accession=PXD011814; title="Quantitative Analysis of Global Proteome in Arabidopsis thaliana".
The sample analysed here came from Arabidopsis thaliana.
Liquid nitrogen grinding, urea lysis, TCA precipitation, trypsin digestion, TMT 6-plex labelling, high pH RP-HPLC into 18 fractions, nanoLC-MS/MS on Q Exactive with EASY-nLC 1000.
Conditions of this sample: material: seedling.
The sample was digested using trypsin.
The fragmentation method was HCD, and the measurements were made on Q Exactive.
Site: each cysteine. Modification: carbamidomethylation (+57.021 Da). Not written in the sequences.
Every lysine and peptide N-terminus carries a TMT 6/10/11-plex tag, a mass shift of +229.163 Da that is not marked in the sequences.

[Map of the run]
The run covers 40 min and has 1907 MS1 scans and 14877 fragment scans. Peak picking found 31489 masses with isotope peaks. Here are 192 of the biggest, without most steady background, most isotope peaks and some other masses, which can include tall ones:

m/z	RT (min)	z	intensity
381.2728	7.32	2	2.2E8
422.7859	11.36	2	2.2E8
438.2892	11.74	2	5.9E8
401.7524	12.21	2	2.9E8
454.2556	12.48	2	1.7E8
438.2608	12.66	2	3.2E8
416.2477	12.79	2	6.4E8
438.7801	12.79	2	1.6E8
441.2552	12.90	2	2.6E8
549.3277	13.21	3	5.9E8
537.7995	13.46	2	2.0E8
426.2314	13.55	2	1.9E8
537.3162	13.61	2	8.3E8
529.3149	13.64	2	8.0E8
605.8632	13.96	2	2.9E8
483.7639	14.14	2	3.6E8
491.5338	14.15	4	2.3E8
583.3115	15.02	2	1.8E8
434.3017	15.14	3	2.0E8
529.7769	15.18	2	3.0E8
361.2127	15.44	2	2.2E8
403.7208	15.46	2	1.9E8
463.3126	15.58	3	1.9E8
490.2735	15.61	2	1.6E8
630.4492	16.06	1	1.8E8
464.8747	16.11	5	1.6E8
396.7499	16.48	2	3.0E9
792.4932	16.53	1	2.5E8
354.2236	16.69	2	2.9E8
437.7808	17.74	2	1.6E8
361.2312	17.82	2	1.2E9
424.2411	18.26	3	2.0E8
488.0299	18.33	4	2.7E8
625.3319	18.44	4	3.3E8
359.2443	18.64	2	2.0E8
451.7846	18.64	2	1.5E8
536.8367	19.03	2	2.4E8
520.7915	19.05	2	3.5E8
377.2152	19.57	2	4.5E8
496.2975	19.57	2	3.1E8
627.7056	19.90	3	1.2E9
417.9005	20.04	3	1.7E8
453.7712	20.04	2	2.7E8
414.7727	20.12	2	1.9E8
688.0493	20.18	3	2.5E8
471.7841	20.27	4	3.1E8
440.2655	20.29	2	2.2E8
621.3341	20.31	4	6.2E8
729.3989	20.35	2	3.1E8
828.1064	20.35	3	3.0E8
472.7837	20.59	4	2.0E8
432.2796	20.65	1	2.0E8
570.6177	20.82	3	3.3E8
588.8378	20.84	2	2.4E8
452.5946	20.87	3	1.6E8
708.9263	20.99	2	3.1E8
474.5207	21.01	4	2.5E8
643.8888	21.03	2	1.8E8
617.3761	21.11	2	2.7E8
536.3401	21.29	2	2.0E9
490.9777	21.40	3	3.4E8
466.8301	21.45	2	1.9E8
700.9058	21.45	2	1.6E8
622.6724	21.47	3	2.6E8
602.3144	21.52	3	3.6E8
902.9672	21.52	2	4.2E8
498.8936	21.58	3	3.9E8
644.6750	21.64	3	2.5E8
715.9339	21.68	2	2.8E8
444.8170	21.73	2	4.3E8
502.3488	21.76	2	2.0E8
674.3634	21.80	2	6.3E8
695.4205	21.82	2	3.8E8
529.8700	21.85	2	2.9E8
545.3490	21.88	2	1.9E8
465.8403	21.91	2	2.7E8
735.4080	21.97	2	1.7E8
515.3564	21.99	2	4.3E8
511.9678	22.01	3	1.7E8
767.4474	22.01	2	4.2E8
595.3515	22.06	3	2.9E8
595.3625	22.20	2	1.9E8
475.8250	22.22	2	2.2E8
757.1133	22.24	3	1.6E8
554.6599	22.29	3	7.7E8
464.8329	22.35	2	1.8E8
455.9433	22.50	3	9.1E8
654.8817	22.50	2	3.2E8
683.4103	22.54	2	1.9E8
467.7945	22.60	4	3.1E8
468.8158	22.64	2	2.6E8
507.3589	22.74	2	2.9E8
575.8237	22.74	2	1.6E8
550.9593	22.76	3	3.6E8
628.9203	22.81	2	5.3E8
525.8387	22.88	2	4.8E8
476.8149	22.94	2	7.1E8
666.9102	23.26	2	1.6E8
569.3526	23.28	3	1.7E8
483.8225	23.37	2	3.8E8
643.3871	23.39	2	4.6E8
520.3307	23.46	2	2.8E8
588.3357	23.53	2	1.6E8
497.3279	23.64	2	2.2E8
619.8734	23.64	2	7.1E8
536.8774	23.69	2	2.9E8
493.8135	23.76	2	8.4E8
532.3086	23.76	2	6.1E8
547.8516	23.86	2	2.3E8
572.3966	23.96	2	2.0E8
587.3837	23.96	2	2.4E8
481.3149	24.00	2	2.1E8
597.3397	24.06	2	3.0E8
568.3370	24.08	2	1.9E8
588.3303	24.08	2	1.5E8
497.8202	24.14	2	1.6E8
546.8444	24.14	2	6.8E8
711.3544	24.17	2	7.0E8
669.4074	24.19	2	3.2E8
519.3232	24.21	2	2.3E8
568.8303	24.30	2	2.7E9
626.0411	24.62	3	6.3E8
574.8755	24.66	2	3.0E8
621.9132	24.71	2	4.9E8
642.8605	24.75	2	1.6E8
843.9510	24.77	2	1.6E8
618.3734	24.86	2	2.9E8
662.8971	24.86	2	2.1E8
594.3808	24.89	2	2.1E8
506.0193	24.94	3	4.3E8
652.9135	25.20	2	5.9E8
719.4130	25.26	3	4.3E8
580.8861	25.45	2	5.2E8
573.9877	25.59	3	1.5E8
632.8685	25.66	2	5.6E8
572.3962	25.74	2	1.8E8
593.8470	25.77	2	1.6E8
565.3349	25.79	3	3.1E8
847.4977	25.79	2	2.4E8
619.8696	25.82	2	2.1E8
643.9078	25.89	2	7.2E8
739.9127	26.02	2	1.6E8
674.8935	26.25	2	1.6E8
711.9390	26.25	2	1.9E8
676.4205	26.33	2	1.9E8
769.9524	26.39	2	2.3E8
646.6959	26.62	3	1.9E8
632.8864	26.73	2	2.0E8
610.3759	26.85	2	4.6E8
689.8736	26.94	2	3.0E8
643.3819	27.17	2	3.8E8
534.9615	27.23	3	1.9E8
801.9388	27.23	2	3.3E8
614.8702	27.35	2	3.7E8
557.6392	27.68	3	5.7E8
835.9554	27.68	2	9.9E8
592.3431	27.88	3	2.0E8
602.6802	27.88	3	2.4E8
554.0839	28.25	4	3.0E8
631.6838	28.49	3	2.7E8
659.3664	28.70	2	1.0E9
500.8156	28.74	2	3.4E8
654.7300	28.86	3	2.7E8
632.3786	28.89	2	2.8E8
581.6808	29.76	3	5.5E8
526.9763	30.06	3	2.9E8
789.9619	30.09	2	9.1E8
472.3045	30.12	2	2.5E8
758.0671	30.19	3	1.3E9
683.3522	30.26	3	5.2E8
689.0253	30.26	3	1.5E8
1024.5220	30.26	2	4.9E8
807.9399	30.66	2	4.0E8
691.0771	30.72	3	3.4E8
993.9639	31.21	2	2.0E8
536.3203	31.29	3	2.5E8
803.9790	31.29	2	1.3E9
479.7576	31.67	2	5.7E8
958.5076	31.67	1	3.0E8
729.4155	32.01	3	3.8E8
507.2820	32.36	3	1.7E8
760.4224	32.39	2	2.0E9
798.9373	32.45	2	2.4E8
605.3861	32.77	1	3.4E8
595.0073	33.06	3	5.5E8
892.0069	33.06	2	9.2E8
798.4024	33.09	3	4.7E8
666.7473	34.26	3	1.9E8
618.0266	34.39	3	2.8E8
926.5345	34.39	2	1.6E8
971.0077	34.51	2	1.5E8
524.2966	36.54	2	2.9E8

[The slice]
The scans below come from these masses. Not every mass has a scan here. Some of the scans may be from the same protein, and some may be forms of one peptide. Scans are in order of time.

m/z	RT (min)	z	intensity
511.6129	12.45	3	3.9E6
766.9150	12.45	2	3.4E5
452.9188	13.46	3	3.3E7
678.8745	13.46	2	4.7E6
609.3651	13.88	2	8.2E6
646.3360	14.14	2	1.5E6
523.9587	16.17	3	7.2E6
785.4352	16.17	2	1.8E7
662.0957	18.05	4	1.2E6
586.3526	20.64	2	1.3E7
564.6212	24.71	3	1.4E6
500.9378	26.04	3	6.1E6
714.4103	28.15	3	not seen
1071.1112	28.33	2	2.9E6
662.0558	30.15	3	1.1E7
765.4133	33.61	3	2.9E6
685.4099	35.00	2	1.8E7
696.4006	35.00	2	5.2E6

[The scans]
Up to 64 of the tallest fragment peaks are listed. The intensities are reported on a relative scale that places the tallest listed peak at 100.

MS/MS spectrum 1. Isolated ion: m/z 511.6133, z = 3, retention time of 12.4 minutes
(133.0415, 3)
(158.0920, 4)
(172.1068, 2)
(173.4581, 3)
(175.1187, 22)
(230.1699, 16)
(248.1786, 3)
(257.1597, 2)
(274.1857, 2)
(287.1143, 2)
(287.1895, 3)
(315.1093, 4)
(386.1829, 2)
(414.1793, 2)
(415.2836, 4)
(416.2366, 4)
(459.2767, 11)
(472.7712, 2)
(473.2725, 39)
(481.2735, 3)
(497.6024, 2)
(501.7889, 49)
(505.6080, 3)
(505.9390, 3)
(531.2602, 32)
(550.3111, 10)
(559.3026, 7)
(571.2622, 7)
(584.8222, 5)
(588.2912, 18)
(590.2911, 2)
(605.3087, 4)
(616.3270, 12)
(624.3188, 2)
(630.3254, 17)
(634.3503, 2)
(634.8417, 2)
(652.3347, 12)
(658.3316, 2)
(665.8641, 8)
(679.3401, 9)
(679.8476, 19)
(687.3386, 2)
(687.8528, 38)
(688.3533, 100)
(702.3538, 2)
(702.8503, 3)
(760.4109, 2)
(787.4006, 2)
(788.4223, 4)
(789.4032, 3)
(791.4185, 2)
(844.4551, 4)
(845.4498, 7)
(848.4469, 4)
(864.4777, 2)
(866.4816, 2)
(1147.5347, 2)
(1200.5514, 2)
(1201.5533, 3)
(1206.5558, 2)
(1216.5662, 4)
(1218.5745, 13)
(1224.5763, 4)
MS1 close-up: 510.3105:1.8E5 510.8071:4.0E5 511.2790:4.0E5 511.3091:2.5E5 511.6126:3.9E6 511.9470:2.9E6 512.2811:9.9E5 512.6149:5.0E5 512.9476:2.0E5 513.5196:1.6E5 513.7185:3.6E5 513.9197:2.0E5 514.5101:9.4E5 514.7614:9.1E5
Match: GEDGKPGCVR
Est. probability: 99%
From: Chlorophyllide a oxygenase, chloroplastic (CAO, Q9MBA1)
Peak identities:
mz,ion
133.0415,immonium C(cam)
158.0920,y1-NH3
175.1187,y1
230.1699,tag ion
257.1597,y2-NH3
274.1857,y2
287.1895,b1
315.1093,int(PGC)
414.1793,int(PGCV)
415.2836,int(GK)
416.2366,b2
473.2725,b5++
501.7889,y7++
505.6080,precursor-H2O+++
505.9390,precursor-NH3+++
531.2602,b3
550.3111,b7++
559.3026,y8++
571.2622,y5-NH3
630.3254,b8++

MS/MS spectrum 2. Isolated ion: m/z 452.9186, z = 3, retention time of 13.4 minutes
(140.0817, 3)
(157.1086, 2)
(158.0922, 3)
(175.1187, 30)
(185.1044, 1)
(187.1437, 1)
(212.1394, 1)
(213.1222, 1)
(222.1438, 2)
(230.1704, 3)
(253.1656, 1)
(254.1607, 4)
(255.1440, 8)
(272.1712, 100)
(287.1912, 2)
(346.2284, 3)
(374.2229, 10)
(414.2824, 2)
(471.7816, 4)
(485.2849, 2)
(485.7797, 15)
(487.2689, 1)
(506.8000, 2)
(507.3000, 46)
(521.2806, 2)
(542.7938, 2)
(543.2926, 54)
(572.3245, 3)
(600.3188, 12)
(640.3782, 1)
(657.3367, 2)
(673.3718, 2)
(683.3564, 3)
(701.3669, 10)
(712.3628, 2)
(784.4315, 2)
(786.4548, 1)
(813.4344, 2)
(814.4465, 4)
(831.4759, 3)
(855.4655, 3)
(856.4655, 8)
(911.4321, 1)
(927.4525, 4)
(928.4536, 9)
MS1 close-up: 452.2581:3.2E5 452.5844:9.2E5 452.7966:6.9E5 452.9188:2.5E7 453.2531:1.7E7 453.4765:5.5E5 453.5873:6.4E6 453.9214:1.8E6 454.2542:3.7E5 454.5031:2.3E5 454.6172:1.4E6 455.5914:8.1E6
Match: GSPETLRDPR
Est. probability: 99%
From: Catalase-2 (CAT2, P25819) (or a close relative)
Peak identities:
mz,ion
157.1086,y1-H2O
158.0922,y1-NH3
175.1187,y1
230.1704,tag ion
254.1607,y2-H2O
255.1440,y2-NH3
272.1712,y2
287.1912,b1
346.2284,a2
374.2229,b2
485.7797,b7++
572.3245,a4
600.3188,b4
673.3718,a5
683.3564,b5-H2O
701.3669,b5
712.3628,int(PETLRD)
786.4548,a6
814.4465,b6

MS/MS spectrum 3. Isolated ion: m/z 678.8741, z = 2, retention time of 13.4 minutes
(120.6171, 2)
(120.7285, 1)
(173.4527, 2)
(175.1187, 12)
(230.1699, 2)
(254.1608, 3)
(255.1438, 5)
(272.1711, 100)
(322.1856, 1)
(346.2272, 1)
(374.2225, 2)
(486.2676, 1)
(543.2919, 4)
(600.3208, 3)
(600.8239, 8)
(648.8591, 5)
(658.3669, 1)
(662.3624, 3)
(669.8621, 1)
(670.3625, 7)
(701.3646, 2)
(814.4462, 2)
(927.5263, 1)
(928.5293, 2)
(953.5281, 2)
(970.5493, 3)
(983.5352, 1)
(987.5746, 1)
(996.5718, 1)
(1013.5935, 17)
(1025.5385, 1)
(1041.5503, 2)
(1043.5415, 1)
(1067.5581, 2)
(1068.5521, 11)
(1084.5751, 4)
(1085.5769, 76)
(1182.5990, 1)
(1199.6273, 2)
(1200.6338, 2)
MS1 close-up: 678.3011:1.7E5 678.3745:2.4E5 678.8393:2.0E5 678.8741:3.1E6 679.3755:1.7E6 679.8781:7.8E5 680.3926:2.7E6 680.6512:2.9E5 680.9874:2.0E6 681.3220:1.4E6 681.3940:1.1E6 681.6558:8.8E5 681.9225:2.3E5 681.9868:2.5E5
Same neutral mass as scan 2, in a different charge state and at about the same time. Recurring here: scan 2's b2, b4, b5, b6, y1 and y2.
Match: GSPETLRDPR
Est. probability: 99%
From: Catalase-2 (CAT2, P25819) (or a close relative)
Peak identities:
mz,ion
175.1187,y1
230.1699,tag ion
254.1608,y2-H2O
255.1438,y2-NH3
272.1711,y2
346.2272,a2
374.2225,b2
486.2676,int(TLRD)
600.3208,b4
669.8621,precursor-H2O++
670.3625,precursor-NH3++
701.3646,b5
814.4462,b6
953.5281,b7-NH3
970.5493,b7
1067.5581,b8-H2O
1068.5521,b8-NH3
1085.5769,b8

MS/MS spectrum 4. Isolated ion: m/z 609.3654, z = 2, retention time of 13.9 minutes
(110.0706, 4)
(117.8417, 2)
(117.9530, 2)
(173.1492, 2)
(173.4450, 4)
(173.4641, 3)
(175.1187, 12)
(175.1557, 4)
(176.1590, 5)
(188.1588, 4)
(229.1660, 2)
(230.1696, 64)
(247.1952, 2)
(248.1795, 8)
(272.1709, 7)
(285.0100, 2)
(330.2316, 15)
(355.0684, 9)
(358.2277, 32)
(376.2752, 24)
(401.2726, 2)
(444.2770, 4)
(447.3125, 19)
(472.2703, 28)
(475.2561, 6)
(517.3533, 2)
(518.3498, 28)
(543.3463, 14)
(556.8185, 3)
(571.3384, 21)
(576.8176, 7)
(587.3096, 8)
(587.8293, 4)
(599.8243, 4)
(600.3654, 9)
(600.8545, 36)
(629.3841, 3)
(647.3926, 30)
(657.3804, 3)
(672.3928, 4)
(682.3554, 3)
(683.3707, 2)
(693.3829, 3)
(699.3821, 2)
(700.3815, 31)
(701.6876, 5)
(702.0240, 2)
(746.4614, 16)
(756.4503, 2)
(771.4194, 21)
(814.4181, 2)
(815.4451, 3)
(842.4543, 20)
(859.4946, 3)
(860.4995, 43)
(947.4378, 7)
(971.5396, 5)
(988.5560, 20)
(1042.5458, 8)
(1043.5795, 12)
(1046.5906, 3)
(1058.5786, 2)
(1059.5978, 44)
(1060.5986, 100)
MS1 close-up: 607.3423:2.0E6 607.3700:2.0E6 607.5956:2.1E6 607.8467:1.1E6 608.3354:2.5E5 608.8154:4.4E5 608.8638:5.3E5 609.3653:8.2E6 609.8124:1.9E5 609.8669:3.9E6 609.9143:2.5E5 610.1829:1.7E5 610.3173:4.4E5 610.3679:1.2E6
Match: QNVEAAK
Est. probability: 99%
From: Large ribosomal subunit protein uL30y (RPL7B, P60040)
Peak identities:
mz,ion
230.1696,tag ion
330.2316,a1
358.2277,b1
376.2752,y1
444.2770,a2
447.3125,y2
472.2703,b2
518.3498,y3
543.3463,a3
571.3384,b3
600.3654,precursor-H2O++
600.8545,precursor-NH3++
629.3841,y4-H2O
647.3926,y4
700.3815,b4
746.4614,y5
771.4194,b5
842.4543,b6
860.4995,y6

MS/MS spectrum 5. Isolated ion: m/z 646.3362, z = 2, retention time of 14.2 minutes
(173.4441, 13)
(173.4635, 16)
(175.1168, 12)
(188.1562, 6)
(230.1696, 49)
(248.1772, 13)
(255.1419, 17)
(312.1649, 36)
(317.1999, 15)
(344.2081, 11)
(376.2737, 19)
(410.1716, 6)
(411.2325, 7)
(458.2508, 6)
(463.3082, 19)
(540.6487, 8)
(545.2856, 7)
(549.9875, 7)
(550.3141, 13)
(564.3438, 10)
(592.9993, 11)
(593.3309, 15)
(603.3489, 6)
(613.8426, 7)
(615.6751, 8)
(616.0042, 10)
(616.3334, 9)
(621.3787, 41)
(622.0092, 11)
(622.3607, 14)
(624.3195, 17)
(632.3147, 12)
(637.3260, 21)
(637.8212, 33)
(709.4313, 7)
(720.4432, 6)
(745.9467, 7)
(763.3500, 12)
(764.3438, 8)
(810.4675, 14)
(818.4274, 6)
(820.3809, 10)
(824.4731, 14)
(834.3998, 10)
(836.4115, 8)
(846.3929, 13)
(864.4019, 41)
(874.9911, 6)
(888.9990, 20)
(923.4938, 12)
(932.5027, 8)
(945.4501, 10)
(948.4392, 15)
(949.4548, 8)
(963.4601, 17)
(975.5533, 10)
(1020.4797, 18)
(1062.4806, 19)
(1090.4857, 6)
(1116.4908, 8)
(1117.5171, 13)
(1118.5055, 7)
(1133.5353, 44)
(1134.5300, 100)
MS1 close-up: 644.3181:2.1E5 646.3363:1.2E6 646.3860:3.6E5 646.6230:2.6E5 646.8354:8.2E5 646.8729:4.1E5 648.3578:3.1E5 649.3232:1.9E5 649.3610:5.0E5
Match: NNSSMTVGPR
Est. probability: 99%
From: Catalase-2 (CAT2, P25819)
Peak identities:
mz,ion
175.1168,y1
255.1419,y2-NH3
312.1649,y3-NH3
344.2081,b1
411.2325,y4-NH3
458.2508,b2
545.2856,b3
632.3147,b4
637.3260,precursor-H2O++
637.8212,precursor-NH3++
763.3500,b5
834.3998,y8
846.3929,b6-H2O
864.4019,b6
945.4501,b7-H2O
948.4392,y9
963.4601,b7
1020.4797,b8
1117.5171,b9

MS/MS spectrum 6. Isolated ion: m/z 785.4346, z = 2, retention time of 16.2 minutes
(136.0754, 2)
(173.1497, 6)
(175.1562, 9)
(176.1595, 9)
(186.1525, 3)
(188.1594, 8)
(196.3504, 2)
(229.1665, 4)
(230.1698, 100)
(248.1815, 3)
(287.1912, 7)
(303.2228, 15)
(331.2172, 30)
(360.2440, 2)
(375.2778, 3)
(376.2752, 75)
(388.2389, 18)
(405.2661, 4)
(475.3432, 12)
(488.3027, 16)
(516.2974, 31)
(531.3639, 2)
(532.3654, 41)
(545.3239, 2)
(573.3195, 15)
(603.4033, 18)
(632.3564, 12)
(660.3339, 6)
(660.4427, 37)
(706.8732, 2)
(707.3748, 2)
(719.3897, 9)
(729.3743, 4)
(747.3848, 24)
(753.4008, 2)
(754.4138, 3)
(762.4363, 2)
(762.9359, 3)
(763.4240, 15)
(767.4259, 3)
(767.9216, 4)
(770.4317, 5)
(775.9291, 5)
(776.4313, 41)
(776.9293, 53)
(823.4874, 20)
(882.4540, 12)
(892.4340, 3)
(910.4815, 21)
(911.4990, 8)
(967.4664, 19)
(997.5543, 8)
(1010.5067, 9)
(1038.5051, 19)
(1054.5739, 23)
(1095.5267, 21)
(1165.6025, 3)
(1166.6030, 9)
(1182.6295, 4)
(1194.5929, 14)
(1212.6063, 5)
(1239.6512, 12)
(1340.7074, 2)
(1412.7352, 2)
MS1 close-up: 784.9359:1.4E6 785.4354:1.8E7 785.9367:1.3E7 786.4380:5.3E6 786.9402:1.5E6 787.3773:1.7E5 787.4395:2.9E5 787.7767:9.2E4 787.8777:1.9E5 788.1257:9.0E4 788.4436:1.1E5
Match: TGQGSSYGAGVK
Est. probability: 99%
From: Protein TOC75-3, chloroplastic (TOC75-3, Q9STE8)
Peak identities:
mz,ion
136.0754,immonium Y
230.1698,tag ion
303.2228,a1
331.2172,b1
360.2440,a2
376.2752,y1
388.2389,b2
475.3432,y2
488.3027,a3
516.2974,b3
532.3654,y3
545.3239,a4
573.3195,b4
603.4033,y4
719.3897,a6
729.3743,b6-H2O
747.3848,b6
776.4313,precursor-H2O++
776.9293,precursor-H2O++ isotope
823.4874,y6
892.4340,b7-H2O
967.4664,b8
997.5543,y8
1010.5067,a9
1038.5051,b9
1054.5739,y9
1095.5267,b10
1165.6025,y10-NH3
1166.6030,a11
1182.6295,y10
1194.5929,b11
1239.6512,y11

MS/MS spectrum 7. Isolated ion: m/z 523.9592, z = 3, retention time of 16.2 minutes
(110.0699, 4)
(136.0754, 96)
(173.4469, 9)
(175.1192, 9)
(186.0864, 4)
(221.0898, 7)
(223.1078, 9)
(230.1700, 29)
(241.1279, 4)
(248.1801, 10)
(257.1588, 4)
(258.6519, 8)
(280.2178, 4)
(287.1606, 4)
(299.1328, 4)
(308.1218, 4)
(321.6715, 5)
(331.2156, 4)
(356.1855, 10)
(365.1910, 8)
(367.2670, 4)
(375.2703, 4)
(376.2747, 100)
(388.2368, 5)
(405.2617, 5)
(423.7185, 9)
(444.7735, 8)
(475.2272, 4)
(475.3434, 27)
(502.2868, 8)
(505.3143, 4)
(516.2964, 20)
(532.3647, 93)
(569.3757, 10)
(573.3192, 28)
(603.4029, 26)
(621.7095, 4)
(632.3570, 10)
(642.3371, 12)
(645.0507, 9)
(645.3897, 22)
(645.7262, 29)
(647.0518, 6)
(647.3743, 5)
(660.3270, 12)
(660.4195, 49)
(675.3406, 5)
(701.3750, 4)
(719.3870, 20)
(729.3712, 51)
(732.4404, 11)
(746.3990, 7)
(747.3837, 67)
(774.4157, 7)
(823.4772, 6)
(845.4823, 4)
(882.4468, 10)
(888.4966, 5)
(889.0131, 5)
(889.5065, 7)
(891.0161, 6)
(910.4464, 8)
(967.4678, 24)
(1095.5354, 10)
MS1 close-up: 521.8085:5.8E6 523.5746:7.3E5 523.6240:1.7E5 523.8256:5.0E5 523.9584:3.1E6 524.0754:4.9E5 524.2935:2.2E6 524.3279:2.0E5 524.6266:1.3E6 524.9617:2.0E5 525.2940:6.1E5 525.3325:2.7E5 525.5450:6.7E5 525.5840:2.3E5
Same neutral mass as scan 6, in a different charge state and at about the same time. Shared peaks include that scan's b6, b8, b10, y1, y2, y3, y4 and y6.
Match: TGQGSSYGAGVK
Est. probability: 99%
From: Protein TOC75-3, chloroplastic (TOC75-3, Q9STE8)
Peak identities:
mz,ion
136.0754,immonium Y
186.0864,int(GQ)
221.0898,int(YG)
230.1700,tag ion
308.1218,int(SYG)
331.2156,b1
376.2747,y1
388.2368,b2
475.3434,y2
516.2964,b3
532.3647,y3
573.3192,b4
603.4029,y4
642.3371,b5-H2O
660.4195,y5
719.3870,a6
729.3712,b6-H2O
747.3837,b6
823.4772,y6
882.4468,a7
910.4464,b7
967.4678,b8
1095.5354,b10

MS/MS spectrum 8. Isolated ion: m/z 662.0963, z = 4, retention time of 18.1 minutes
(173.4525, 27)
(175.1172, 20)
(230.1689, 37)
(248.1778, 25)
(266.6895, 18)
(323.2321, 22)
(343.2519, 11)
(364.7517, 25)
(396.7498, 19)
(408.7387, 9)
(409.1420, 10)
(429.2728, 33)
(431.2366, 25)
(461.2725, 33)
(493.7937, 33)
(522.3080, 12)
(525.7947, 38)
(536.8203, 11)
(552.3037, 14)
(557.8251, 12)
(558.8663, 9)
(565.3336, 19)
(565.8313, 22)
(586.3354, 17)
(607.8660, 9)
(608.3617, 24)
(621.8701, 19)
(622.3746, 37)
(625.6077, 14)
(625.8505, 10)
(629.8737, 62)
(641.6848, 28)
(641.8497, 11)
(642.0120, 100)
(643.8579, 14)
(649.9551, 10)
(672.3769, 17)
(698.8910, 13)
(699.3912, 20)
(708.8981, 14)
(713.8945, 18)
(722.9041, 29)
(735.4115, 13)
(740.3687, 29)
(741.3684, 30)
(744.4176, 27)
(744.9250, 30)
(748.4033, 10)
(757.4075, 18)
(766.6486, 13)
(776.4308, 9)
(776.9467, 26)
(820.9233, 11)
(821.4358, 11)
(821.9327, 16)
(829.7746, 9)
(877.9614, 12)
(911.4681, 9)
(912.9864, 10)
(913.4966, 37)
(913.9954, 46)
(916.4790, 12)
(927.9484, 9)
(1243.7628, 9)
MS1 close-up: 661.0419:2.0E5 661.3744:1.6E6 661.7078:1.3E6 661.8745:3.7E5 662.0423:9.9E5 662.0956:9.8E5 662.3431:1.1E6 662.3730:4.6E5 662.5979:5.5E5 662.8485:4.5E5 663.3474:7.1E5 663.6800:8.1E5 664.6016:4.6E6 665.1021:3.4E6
Match: unidentified

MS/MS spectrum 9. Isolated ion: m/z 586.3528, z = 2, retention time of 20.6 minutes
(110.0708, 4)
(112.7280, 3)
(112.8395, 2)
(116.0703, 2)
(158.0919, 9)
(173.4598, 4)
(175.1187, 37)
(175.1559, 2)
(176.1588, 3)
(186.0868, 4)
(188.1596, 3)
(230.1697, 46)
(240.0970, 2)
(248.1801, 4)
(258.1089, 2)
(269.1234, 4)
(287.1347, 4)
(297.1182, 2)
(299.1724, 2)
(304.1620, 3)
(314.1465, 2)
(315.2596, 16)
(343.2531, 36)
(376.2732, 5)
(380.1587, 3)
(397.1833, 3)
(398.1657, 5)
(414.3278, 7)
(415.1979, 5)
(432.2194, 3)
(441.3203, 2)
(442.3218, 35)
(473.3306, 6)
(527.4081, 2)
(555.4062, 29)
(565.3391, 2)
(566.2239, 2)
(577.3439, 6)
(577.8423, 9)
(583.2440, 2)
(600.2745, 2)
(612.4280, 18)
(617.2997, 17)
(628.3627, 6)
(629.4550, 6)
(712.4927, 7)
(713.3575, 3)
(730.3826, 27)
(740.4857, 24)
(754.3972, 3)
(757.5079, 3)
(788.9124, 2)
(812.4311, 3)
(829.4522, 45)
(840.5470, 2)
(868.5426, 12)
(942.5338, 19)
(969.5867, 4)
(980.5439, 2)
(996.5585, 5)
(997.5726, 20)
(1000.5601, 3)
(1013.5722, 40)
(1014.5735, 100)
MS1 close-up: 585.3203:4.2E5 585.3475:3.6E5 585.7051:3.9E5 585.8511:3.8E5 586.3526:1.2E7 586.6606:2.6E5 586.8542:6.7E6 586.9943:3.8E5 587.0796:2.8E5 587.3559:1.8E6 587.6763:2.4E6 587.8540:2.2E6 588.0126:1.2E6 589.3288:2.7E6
Match: LVLGQQER
Est. probability: 99%
From: Chlorophyllide a oxygenase, chloroplastic (CAO, Q9MBA1)
Peak identities:
mz,ion
158.0919,y1-NH3
175.1187,y1
186.0868,int(GQ)
230.1697,tag ion
240.0970,int(QE-H2O)
258.1089,int(QE)
287.1347,y2-NH3
299.1724,int(LGQ)
304.1620,y2
314.1465,int(GQQ)
315.2596,a1
343.2531,b1
414.3278,a2
432.2194,y3
442.3218,b2
527.4081,a3
555.4062,b3
577.3439,precursor-H2O++
577.8423,precursor-NH3++
600.2745,y5-NH3
612.4280,b4
617.2997,y5
712.4927,a5
713.3575,y6-NH3
730.3826,y6
740.4857,b5
812.4311,y7-NH3
829.4522,y7
840.5470,a6
868.5426,b6

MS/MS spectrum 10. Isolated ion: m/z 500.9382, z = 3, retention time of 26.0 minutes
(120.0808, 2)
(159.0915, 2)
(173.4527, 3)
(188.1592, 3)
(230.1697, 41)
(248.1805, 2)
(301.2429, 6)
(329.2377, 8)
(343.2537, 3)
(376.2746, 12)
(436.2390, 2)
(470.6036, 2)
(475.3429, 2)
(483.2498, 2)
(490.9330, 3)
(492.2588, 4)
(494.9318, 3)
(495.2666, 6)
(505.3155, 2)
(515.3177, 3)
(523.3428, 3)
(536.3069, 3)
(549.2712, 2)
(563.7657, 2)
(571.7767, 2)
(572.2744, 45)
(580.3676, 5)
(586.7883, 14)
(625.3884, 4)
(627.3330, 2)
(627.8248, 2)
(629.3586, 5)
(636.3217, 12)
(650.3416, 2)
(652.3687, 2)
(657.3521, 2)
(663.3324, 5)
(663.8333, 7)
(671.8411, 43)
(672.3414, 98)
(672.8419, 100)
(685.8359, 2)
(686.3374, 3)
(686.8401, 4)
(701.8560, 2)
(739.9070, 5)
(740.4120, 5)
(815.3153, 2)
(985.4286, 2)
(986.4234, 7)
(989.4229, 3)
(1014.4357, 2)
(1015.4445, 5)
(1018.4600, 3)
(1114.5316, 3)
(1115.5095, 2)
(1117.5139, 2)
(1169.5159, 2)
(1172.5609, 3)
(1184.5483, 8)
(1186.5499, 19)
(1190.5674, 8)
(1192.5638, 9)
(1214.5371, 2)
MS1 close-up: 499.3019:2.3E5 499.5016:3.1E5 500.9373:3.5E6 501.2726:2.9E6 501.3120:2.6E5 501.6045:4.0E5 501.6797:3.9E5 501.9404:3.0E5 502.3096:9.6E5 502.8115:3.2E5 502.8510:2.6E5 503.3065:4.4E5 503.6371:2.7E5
Match: no peptide assigned

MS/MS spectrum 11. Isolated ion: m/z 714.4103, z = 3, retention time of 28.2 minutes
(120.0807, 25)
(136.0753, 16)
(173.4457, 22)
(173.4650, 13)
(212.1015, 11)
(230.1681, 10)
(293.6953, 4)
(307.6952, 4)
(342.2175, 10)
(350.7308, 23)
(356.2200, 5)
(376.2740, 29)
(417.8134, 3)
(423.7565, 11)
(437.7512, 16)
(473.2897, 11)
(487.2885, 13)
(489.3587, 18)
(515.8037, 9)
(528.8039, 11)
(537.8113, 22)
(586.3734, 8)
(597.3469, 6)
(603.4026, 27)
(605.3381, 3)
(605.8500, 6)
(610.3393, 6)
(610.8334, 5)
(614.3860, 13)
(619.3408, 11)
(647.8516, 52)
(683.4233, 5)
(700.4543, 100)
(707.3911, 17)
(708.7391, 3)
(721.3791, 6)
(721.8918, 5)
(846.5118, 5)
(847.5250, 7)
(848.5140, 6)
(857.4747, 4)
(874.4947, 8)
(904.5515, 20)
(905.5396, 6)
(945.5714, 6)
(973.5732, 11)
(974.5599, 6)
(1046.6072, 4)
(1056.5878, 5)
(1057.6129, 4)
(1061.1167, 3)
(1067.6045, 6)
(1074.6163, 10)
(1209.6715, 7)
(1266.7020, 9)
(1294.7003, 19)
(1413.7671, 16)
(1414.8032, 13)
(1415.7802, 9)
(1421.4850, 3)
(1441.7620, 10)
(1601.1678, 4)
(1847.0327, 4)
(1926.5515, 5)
Match: RVEPYVTYGFPNLK
Est. probability: 99%
From: Large ribosomal subunit protein uL30y (RPL7B, P60040)
Peak identities:
mz,ion
120.0807,immonium F
136.0753,immonium Y
212.1015,int(PN)
230.1681,tag ion
293.6953,y3-NH3++
307.6952,b3++
342.2175,y4-NH3++
350.7308,y4++
356.2200,b4++
376.2740,y1
437.7512,b5++
487.2885,b6++
489.3587,y2
528.8039,b7-H2O++
537.8113,b7++
586.3734,y3-NH3
597.3469,b3-NH3
603.4026,y3
610.3393,b8-H2O++
610.8334,b8-NH3++
614.3860,b3
619.3408,b8++
647.8516,b9++
683.4233,y4-NH3
700.4543,y4
707.3911,y10-NH3++
708.7391,precursor-NH3+++
721.3791,b10++
847.5250,y5
857.4747,b5-NH3
874.4947,b5
904.5515,y6
945.5714,a6
973.5732,b6
1056.5878,b7-H2O
1067.6045,y7
1074.6163,b7
1266.7020,a9
1294.7003,b9
1413.7671,y10-NH3
1441.7620,b10

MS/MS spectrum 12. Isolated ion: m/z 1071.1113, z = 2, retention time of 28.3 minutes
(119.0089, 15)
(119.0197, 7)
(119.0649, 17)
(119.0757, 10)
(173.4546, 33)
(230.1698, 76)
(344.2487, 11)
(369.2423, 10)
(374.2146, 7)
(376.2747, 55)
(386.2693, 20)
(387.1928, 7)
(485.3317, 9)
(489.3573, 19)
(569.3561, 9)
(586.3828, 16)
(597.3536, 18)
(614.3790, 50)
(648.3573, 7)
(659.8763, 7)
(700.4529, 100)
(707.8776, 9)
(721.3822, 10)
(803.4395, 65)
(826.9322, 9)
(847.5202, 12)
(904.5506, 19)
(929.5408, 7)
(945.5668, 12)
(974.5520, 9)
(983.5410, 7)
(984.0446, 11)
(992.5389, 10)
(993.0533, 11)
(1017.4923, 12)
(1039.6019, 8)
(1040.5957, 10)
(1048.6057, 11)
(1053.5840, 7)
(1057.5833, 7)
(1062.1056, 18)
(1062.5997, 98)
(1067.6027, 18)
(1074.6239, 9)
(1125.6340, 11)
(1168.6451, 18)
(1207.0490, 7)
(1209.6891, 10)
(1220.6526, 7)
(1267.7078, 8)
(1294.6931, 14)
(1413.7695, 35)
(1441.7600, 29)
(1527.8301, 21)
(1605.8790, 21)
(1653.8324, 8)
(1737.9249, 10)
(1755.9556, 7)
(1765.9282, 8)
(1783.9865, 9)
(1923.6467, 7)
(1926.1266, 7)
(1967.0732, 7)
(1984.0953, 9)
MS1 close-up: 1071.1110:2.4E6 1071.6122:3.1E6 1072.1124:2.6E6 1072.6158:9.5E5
The same neutral mass as scan 11, in a different charge state and at about the same time. Shared peaks include scan 11's b10, b10++, y1, y2, y4, y5, y6 and y7.
Match: RVEPYVTYGFPNLK
Est. probability: 99%
From: Large ribosomal subunit protein uL30y (RPL7B, P60040)
Peak identities:
mz,ion
230.1698,tag ion
376.2747,y1
386.2693,b1
485.3317,b2
489.3573,y2
586.3828,a3
597.3536,b3-NH3
614.3790,b3
700.4529,y4
721.3822,b10++
826.9322,b12++
847.5202,y5
904.5506,y6
1057.5833,b7-NH3
1062.1056,precursor-H2O++
1062.5997,precursor-NH3++
1067.6027,y7
1168.6451,y8
1220.6526,b8-NH3
1267.7078,y9
1294.6931,b9
1413.7695,y10-NH3
1441.7600,b10
1527.8301,y11
1737.9249,y13-H2O
1755.9556,y13
1765.9282,b13

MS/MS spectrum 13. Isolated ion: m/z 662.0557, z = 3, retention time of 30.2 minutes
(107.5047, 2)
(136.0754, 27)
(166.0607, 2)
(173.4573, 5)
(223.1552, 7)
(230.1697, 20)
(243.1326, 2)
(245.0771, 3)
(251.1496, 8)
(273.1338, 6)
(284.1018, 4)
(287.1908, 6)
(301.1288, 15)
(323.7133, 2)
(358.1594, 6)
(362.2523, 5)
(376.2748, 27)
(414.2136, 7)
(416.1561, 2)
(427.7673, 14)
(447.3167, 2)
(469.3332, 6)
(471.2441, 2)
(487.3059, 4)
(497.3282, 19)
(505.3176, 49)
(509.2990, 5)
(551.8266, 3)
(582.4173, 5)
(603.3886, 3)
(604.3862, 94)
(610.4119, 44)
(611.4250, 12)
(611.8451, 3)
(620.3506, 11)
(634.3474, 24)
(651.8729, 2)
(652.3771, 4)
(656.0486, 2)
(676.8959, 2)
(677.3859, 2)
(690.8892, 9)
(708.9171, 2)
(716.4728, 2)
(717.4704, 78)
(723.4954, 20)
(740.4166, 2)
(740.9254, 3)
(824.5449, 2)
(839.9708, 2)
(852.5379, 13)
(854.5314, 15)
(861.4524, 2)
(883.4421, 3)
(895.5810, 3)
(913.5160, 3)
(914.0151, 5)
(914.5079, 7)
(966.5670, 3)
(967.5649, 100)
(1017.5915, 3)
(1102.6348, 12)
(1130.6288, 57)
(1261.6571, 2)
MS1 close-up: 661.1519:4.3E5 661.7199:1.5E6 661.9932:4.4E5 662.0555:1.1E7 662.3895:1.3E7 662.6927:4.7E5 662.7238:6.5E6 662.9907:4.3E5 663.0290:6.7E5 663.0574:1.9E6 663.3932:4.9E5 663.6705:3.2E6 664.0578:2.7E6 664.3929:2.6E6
Match: GPILLEDYHLVEK
Est. probability: 99%
From: Catalase-2 (CAT2, P25819)
Peak identities:
mz,ion
136.0754,immonium Y
223.1552,int(HL-CO)
230.1697,tag ion
243.1326,int(LE)
245.0771,int(ED)
251.1496,int(HL)
273.1338,int(YH-CO)
287.1908,b1
301.1288,int(YH)
358.1594,int(LED)
376.2748,y1
414.2136,int(YHL)
416.1561,int(DYH)
427.7673,y5++
469.3332,a3
471.2441,int(LLED)
487.3059,y2-H2O
497.3282,b3
505.3176,y2
509.2990,y6++
582.4173,a4
604.3862,y3
610.4119,b4
634.3474,b9++
656.0486,precursor-H2O+++
690.8892,b10++
717.4704,y4
723.4954,b5
740.4166,b11++
824.5449,a6
852.5379,b6
854.5314,y5
967.5649,b7
1017.5915,y6
1102.6348,a8
1130.6288,b8
1261.6571,y8

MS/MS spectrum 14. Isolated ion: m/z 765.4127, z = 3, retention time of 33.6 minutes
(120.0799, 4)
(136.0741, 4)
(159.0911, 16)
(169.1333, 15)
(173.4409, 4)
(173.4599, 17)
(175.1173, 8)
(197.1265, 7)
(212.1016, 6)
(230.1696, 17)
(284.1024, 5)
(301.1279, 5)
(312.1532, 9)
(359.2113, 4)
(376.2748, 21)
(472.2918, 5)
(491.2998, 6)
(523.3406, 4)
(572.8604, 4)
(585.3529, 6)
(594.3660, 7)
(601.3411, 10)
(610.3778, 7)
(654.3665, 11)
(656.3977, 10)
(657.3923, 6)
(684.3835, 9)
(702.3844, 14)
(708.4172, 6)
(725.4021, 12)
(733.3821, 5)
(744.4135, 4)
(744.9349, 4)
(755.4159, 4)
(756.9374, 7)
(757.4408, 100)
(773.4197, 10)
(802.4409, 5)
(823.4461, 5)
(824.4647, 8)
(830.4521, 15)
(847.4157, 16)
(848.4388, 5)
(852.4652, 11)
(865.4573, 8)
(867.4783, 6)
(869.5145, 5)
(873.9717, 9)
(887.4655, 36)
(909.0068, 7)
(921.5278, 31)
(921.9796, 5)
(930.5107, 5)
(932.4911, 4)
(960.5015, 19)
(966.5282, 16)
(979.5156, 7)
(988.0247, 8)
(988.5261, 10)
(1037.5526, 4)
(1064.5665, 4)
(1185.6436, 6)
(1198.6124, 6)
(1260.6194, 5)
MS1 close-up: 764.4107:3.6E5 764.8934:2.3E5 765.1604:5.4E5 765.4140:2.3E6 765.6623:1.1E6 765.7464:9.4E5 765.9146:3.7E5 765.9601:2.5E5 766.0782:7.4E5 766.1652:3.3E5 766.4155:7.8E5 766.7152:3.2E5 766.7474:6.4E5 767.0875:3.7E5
Match: M(ox)LN(deam)GANIWNLPVAYDK
Est. probability: 90%
From: Chlorophyllide a oxygenase, chloroplastic (CAO, Q9MBA1)
Peak identities:
mz,ion
136.0741,immonium Y
159.0911,immonium W
230.1696,tag ion
376.2748,y1
491.2998,y2
654.3665,y3
725.4021,y4
733.3821,b5
824.4647,y5
847.4157,b6
921.5278,y6
960.5015,b7
1260.6194,b9

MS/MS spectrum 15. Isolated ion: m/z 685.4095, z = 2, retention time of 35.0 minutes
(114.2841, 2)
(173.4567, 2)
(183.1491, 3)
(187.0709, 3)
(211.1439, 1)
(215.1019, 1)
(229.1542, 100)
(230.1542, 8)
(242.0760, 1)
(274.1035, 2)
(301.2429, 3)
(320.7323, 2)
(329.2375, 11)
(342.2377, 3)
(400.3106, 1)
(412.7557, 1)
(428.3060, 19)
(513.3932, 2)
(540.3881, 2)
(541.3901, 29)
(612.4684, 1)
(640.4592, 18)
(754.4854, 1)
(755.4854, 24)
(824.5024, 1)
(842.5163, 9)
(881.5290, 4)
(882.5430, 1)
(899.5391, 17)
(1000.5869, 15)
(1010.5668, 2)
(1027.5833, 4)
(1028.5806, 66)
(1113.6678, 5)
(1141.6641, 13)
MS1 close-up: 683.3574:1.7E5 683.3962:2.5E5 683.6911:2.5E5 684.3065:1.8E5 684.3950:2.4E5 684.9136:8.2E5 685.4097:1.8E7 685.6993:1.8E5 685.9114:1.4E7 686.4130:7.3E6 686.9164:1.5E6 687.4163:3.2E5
Match: VVIVDSGELPL
Est. probability: 99%
From: Peptidyl-prolyl cis-trans isomerase CYP20-1 (CYP20-1, Q9SP02)
Peak identities:
mz,ion
187.0709,int(GE)
211.1439,y2-H2O
215.1019,int(VD)
229.1542,y2
274.1035,int(SGE)
301.2429,a1
329.2375,b1
342.2377,y3
400.3106,a2
428.3060,b2
513.3932,a3
541.3901,b3
640.4592,b4
755.4854,b5
824.5024,b6-H2O
842.5163,b6
881.5290,b7-H2O
899.5391,b7
1000.5869,a8
1010.5668,b8-H2O
1028.5806,b8
1113.6678,a9
1141.6641,b9

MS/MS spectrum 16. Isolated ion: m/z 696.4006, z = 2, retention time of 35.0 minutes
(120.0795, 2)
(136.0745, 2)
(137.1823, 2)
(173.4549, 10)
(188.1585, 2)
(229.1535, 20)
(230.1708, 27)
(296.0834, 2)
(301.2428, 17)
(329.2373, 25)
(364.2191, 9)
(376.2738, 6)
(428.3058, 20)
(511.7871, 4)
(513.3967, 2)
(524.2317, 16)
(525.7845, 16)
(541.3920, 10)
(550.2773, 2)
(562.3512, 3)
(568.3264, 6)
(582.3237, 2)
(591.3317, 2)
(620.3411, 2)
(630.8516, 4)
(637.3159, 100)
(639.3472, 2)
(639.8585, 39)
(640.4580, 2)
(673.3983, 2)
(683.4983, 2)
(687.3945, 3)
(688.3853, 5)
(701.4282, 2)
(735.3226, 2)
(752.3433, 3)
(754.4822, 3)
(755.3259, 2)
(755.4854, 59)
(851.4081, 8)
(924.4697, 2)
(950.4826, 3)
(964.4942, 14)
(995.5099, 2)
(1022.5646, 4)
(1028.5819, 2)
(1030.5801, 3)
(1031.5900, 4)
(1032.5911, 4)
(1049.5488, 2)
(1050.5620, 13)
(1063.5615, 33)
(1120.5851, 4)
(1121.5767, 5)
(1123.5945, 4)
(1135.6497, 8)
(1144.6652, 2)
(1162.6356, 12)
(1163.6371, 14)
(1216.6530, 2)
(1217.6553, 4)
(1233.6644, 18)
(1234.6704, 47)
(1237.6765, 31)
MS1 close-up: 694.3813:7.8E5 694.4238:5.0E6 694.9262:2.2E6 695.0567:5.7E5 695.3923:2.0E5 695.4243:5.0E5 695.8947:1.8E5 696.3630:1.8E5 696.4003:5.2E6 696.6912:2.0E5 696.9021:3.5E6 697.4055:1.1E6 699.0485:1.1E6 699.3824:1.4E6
Relative to scan 15, the neutral mass is about 21.98 Da heavier. Shared peaks include scan 15's b1, b2, b3, b4, b5 and y2. Shifted by that mass: that scan's b8 to 1050.5620, b9 to 1163.6371.
Match: VVIVDSGELPL with a sodium ion in place of a proton (+21.982 Da); the site is not settled
Est. probability: 90%
From: Peptidyl-prolyl cis-trans isomerase CYP20-1 (CYP20-1, Q9SP02)
Peak identities:
mz,ion
229.1535,y2
230.1708,tag ion
296.0834,int(SGE(na))
301.2428,a1
329.2373,b1
428.3058,b2
513.3967,a3
541.3920,b3
637.3159,y6
640.4580,b4
687.3945,precursor-H2O++
752.3433,y7
755.4854,b5
851.4081,y8
964.4942,y9
1022.5646,a8
1050.5620,b8
1063.5615,y10
1135.6497,a9
1163.6371,b9

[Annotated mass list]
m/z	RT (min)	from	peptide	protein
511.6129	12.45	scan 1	GEDGKPGCVR	CAO
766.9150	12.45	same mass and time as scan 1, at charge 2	GEDGKPGCVR	CAO
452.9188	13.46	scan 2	GSPETLRDPR	CAT2 (or a close relative)
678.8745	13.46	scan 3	GSPETLRDPR	CAT2 (or a close relative)
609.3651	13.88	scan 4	QNVEAAK	RPL7B
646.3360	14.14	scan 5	NNSSMTVGPR	CAT2
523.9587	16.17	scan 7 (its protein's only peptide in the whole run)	TGQGSSYGAGVK	TOC75-3 (rests on one peptide)
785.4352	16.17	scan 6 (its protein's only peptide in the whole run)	TGQGSSYGAGVK	TOC75-3 (rests on one peptide)
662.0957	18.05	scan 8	unlabelled	-
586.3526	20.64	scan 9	LVLGQQER	CAO
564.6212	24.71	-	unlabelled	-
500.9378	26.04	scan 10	unlabelled	-
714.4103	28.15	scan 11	RVEPYVTYGFPNLK	RPL7B
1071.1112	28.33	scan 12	RVEPYVTYGFPNLK	RPL7B
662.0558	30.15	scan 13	GPILLEDYHLVEK	CAT2
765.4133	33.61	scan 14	M(ox)LN(deam)GANIWNLPVAYDK	CAO
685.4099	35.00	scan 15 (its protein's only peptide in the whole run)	VVIVDSGELPL	CYP20-1 (rests on one peptide)
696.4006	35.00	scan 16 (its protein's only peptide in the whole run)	VVIVDSGELPL, carrying a sodium ion in place of a proton (+21.982 Da) at an undetermined site	CYP20-1 (rests on one peptide)

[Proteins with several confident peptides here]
- Scans 1, 9 and 14: 3 peptides of Chlorophyllide a oxygenase, chloroplastic (CAO, Q9MBA1). These scans cover residues 250-259 and 490-513 of its 536 residues.
- Scans 2, 3, 5 and 13: 3 peptides of Catalase-2 (CAT2, P25819). These scans cover residues 28-50 and 111-120 of its 492 residues. 1 of the peptides could also come from a close relative.
- Scans 4, 11 and 12: 2 peptides of Large ribosomal subunit protein uL30y (RPL7B, P60040). These scans cover residues 28-34 and 129-142 of its 242 residues.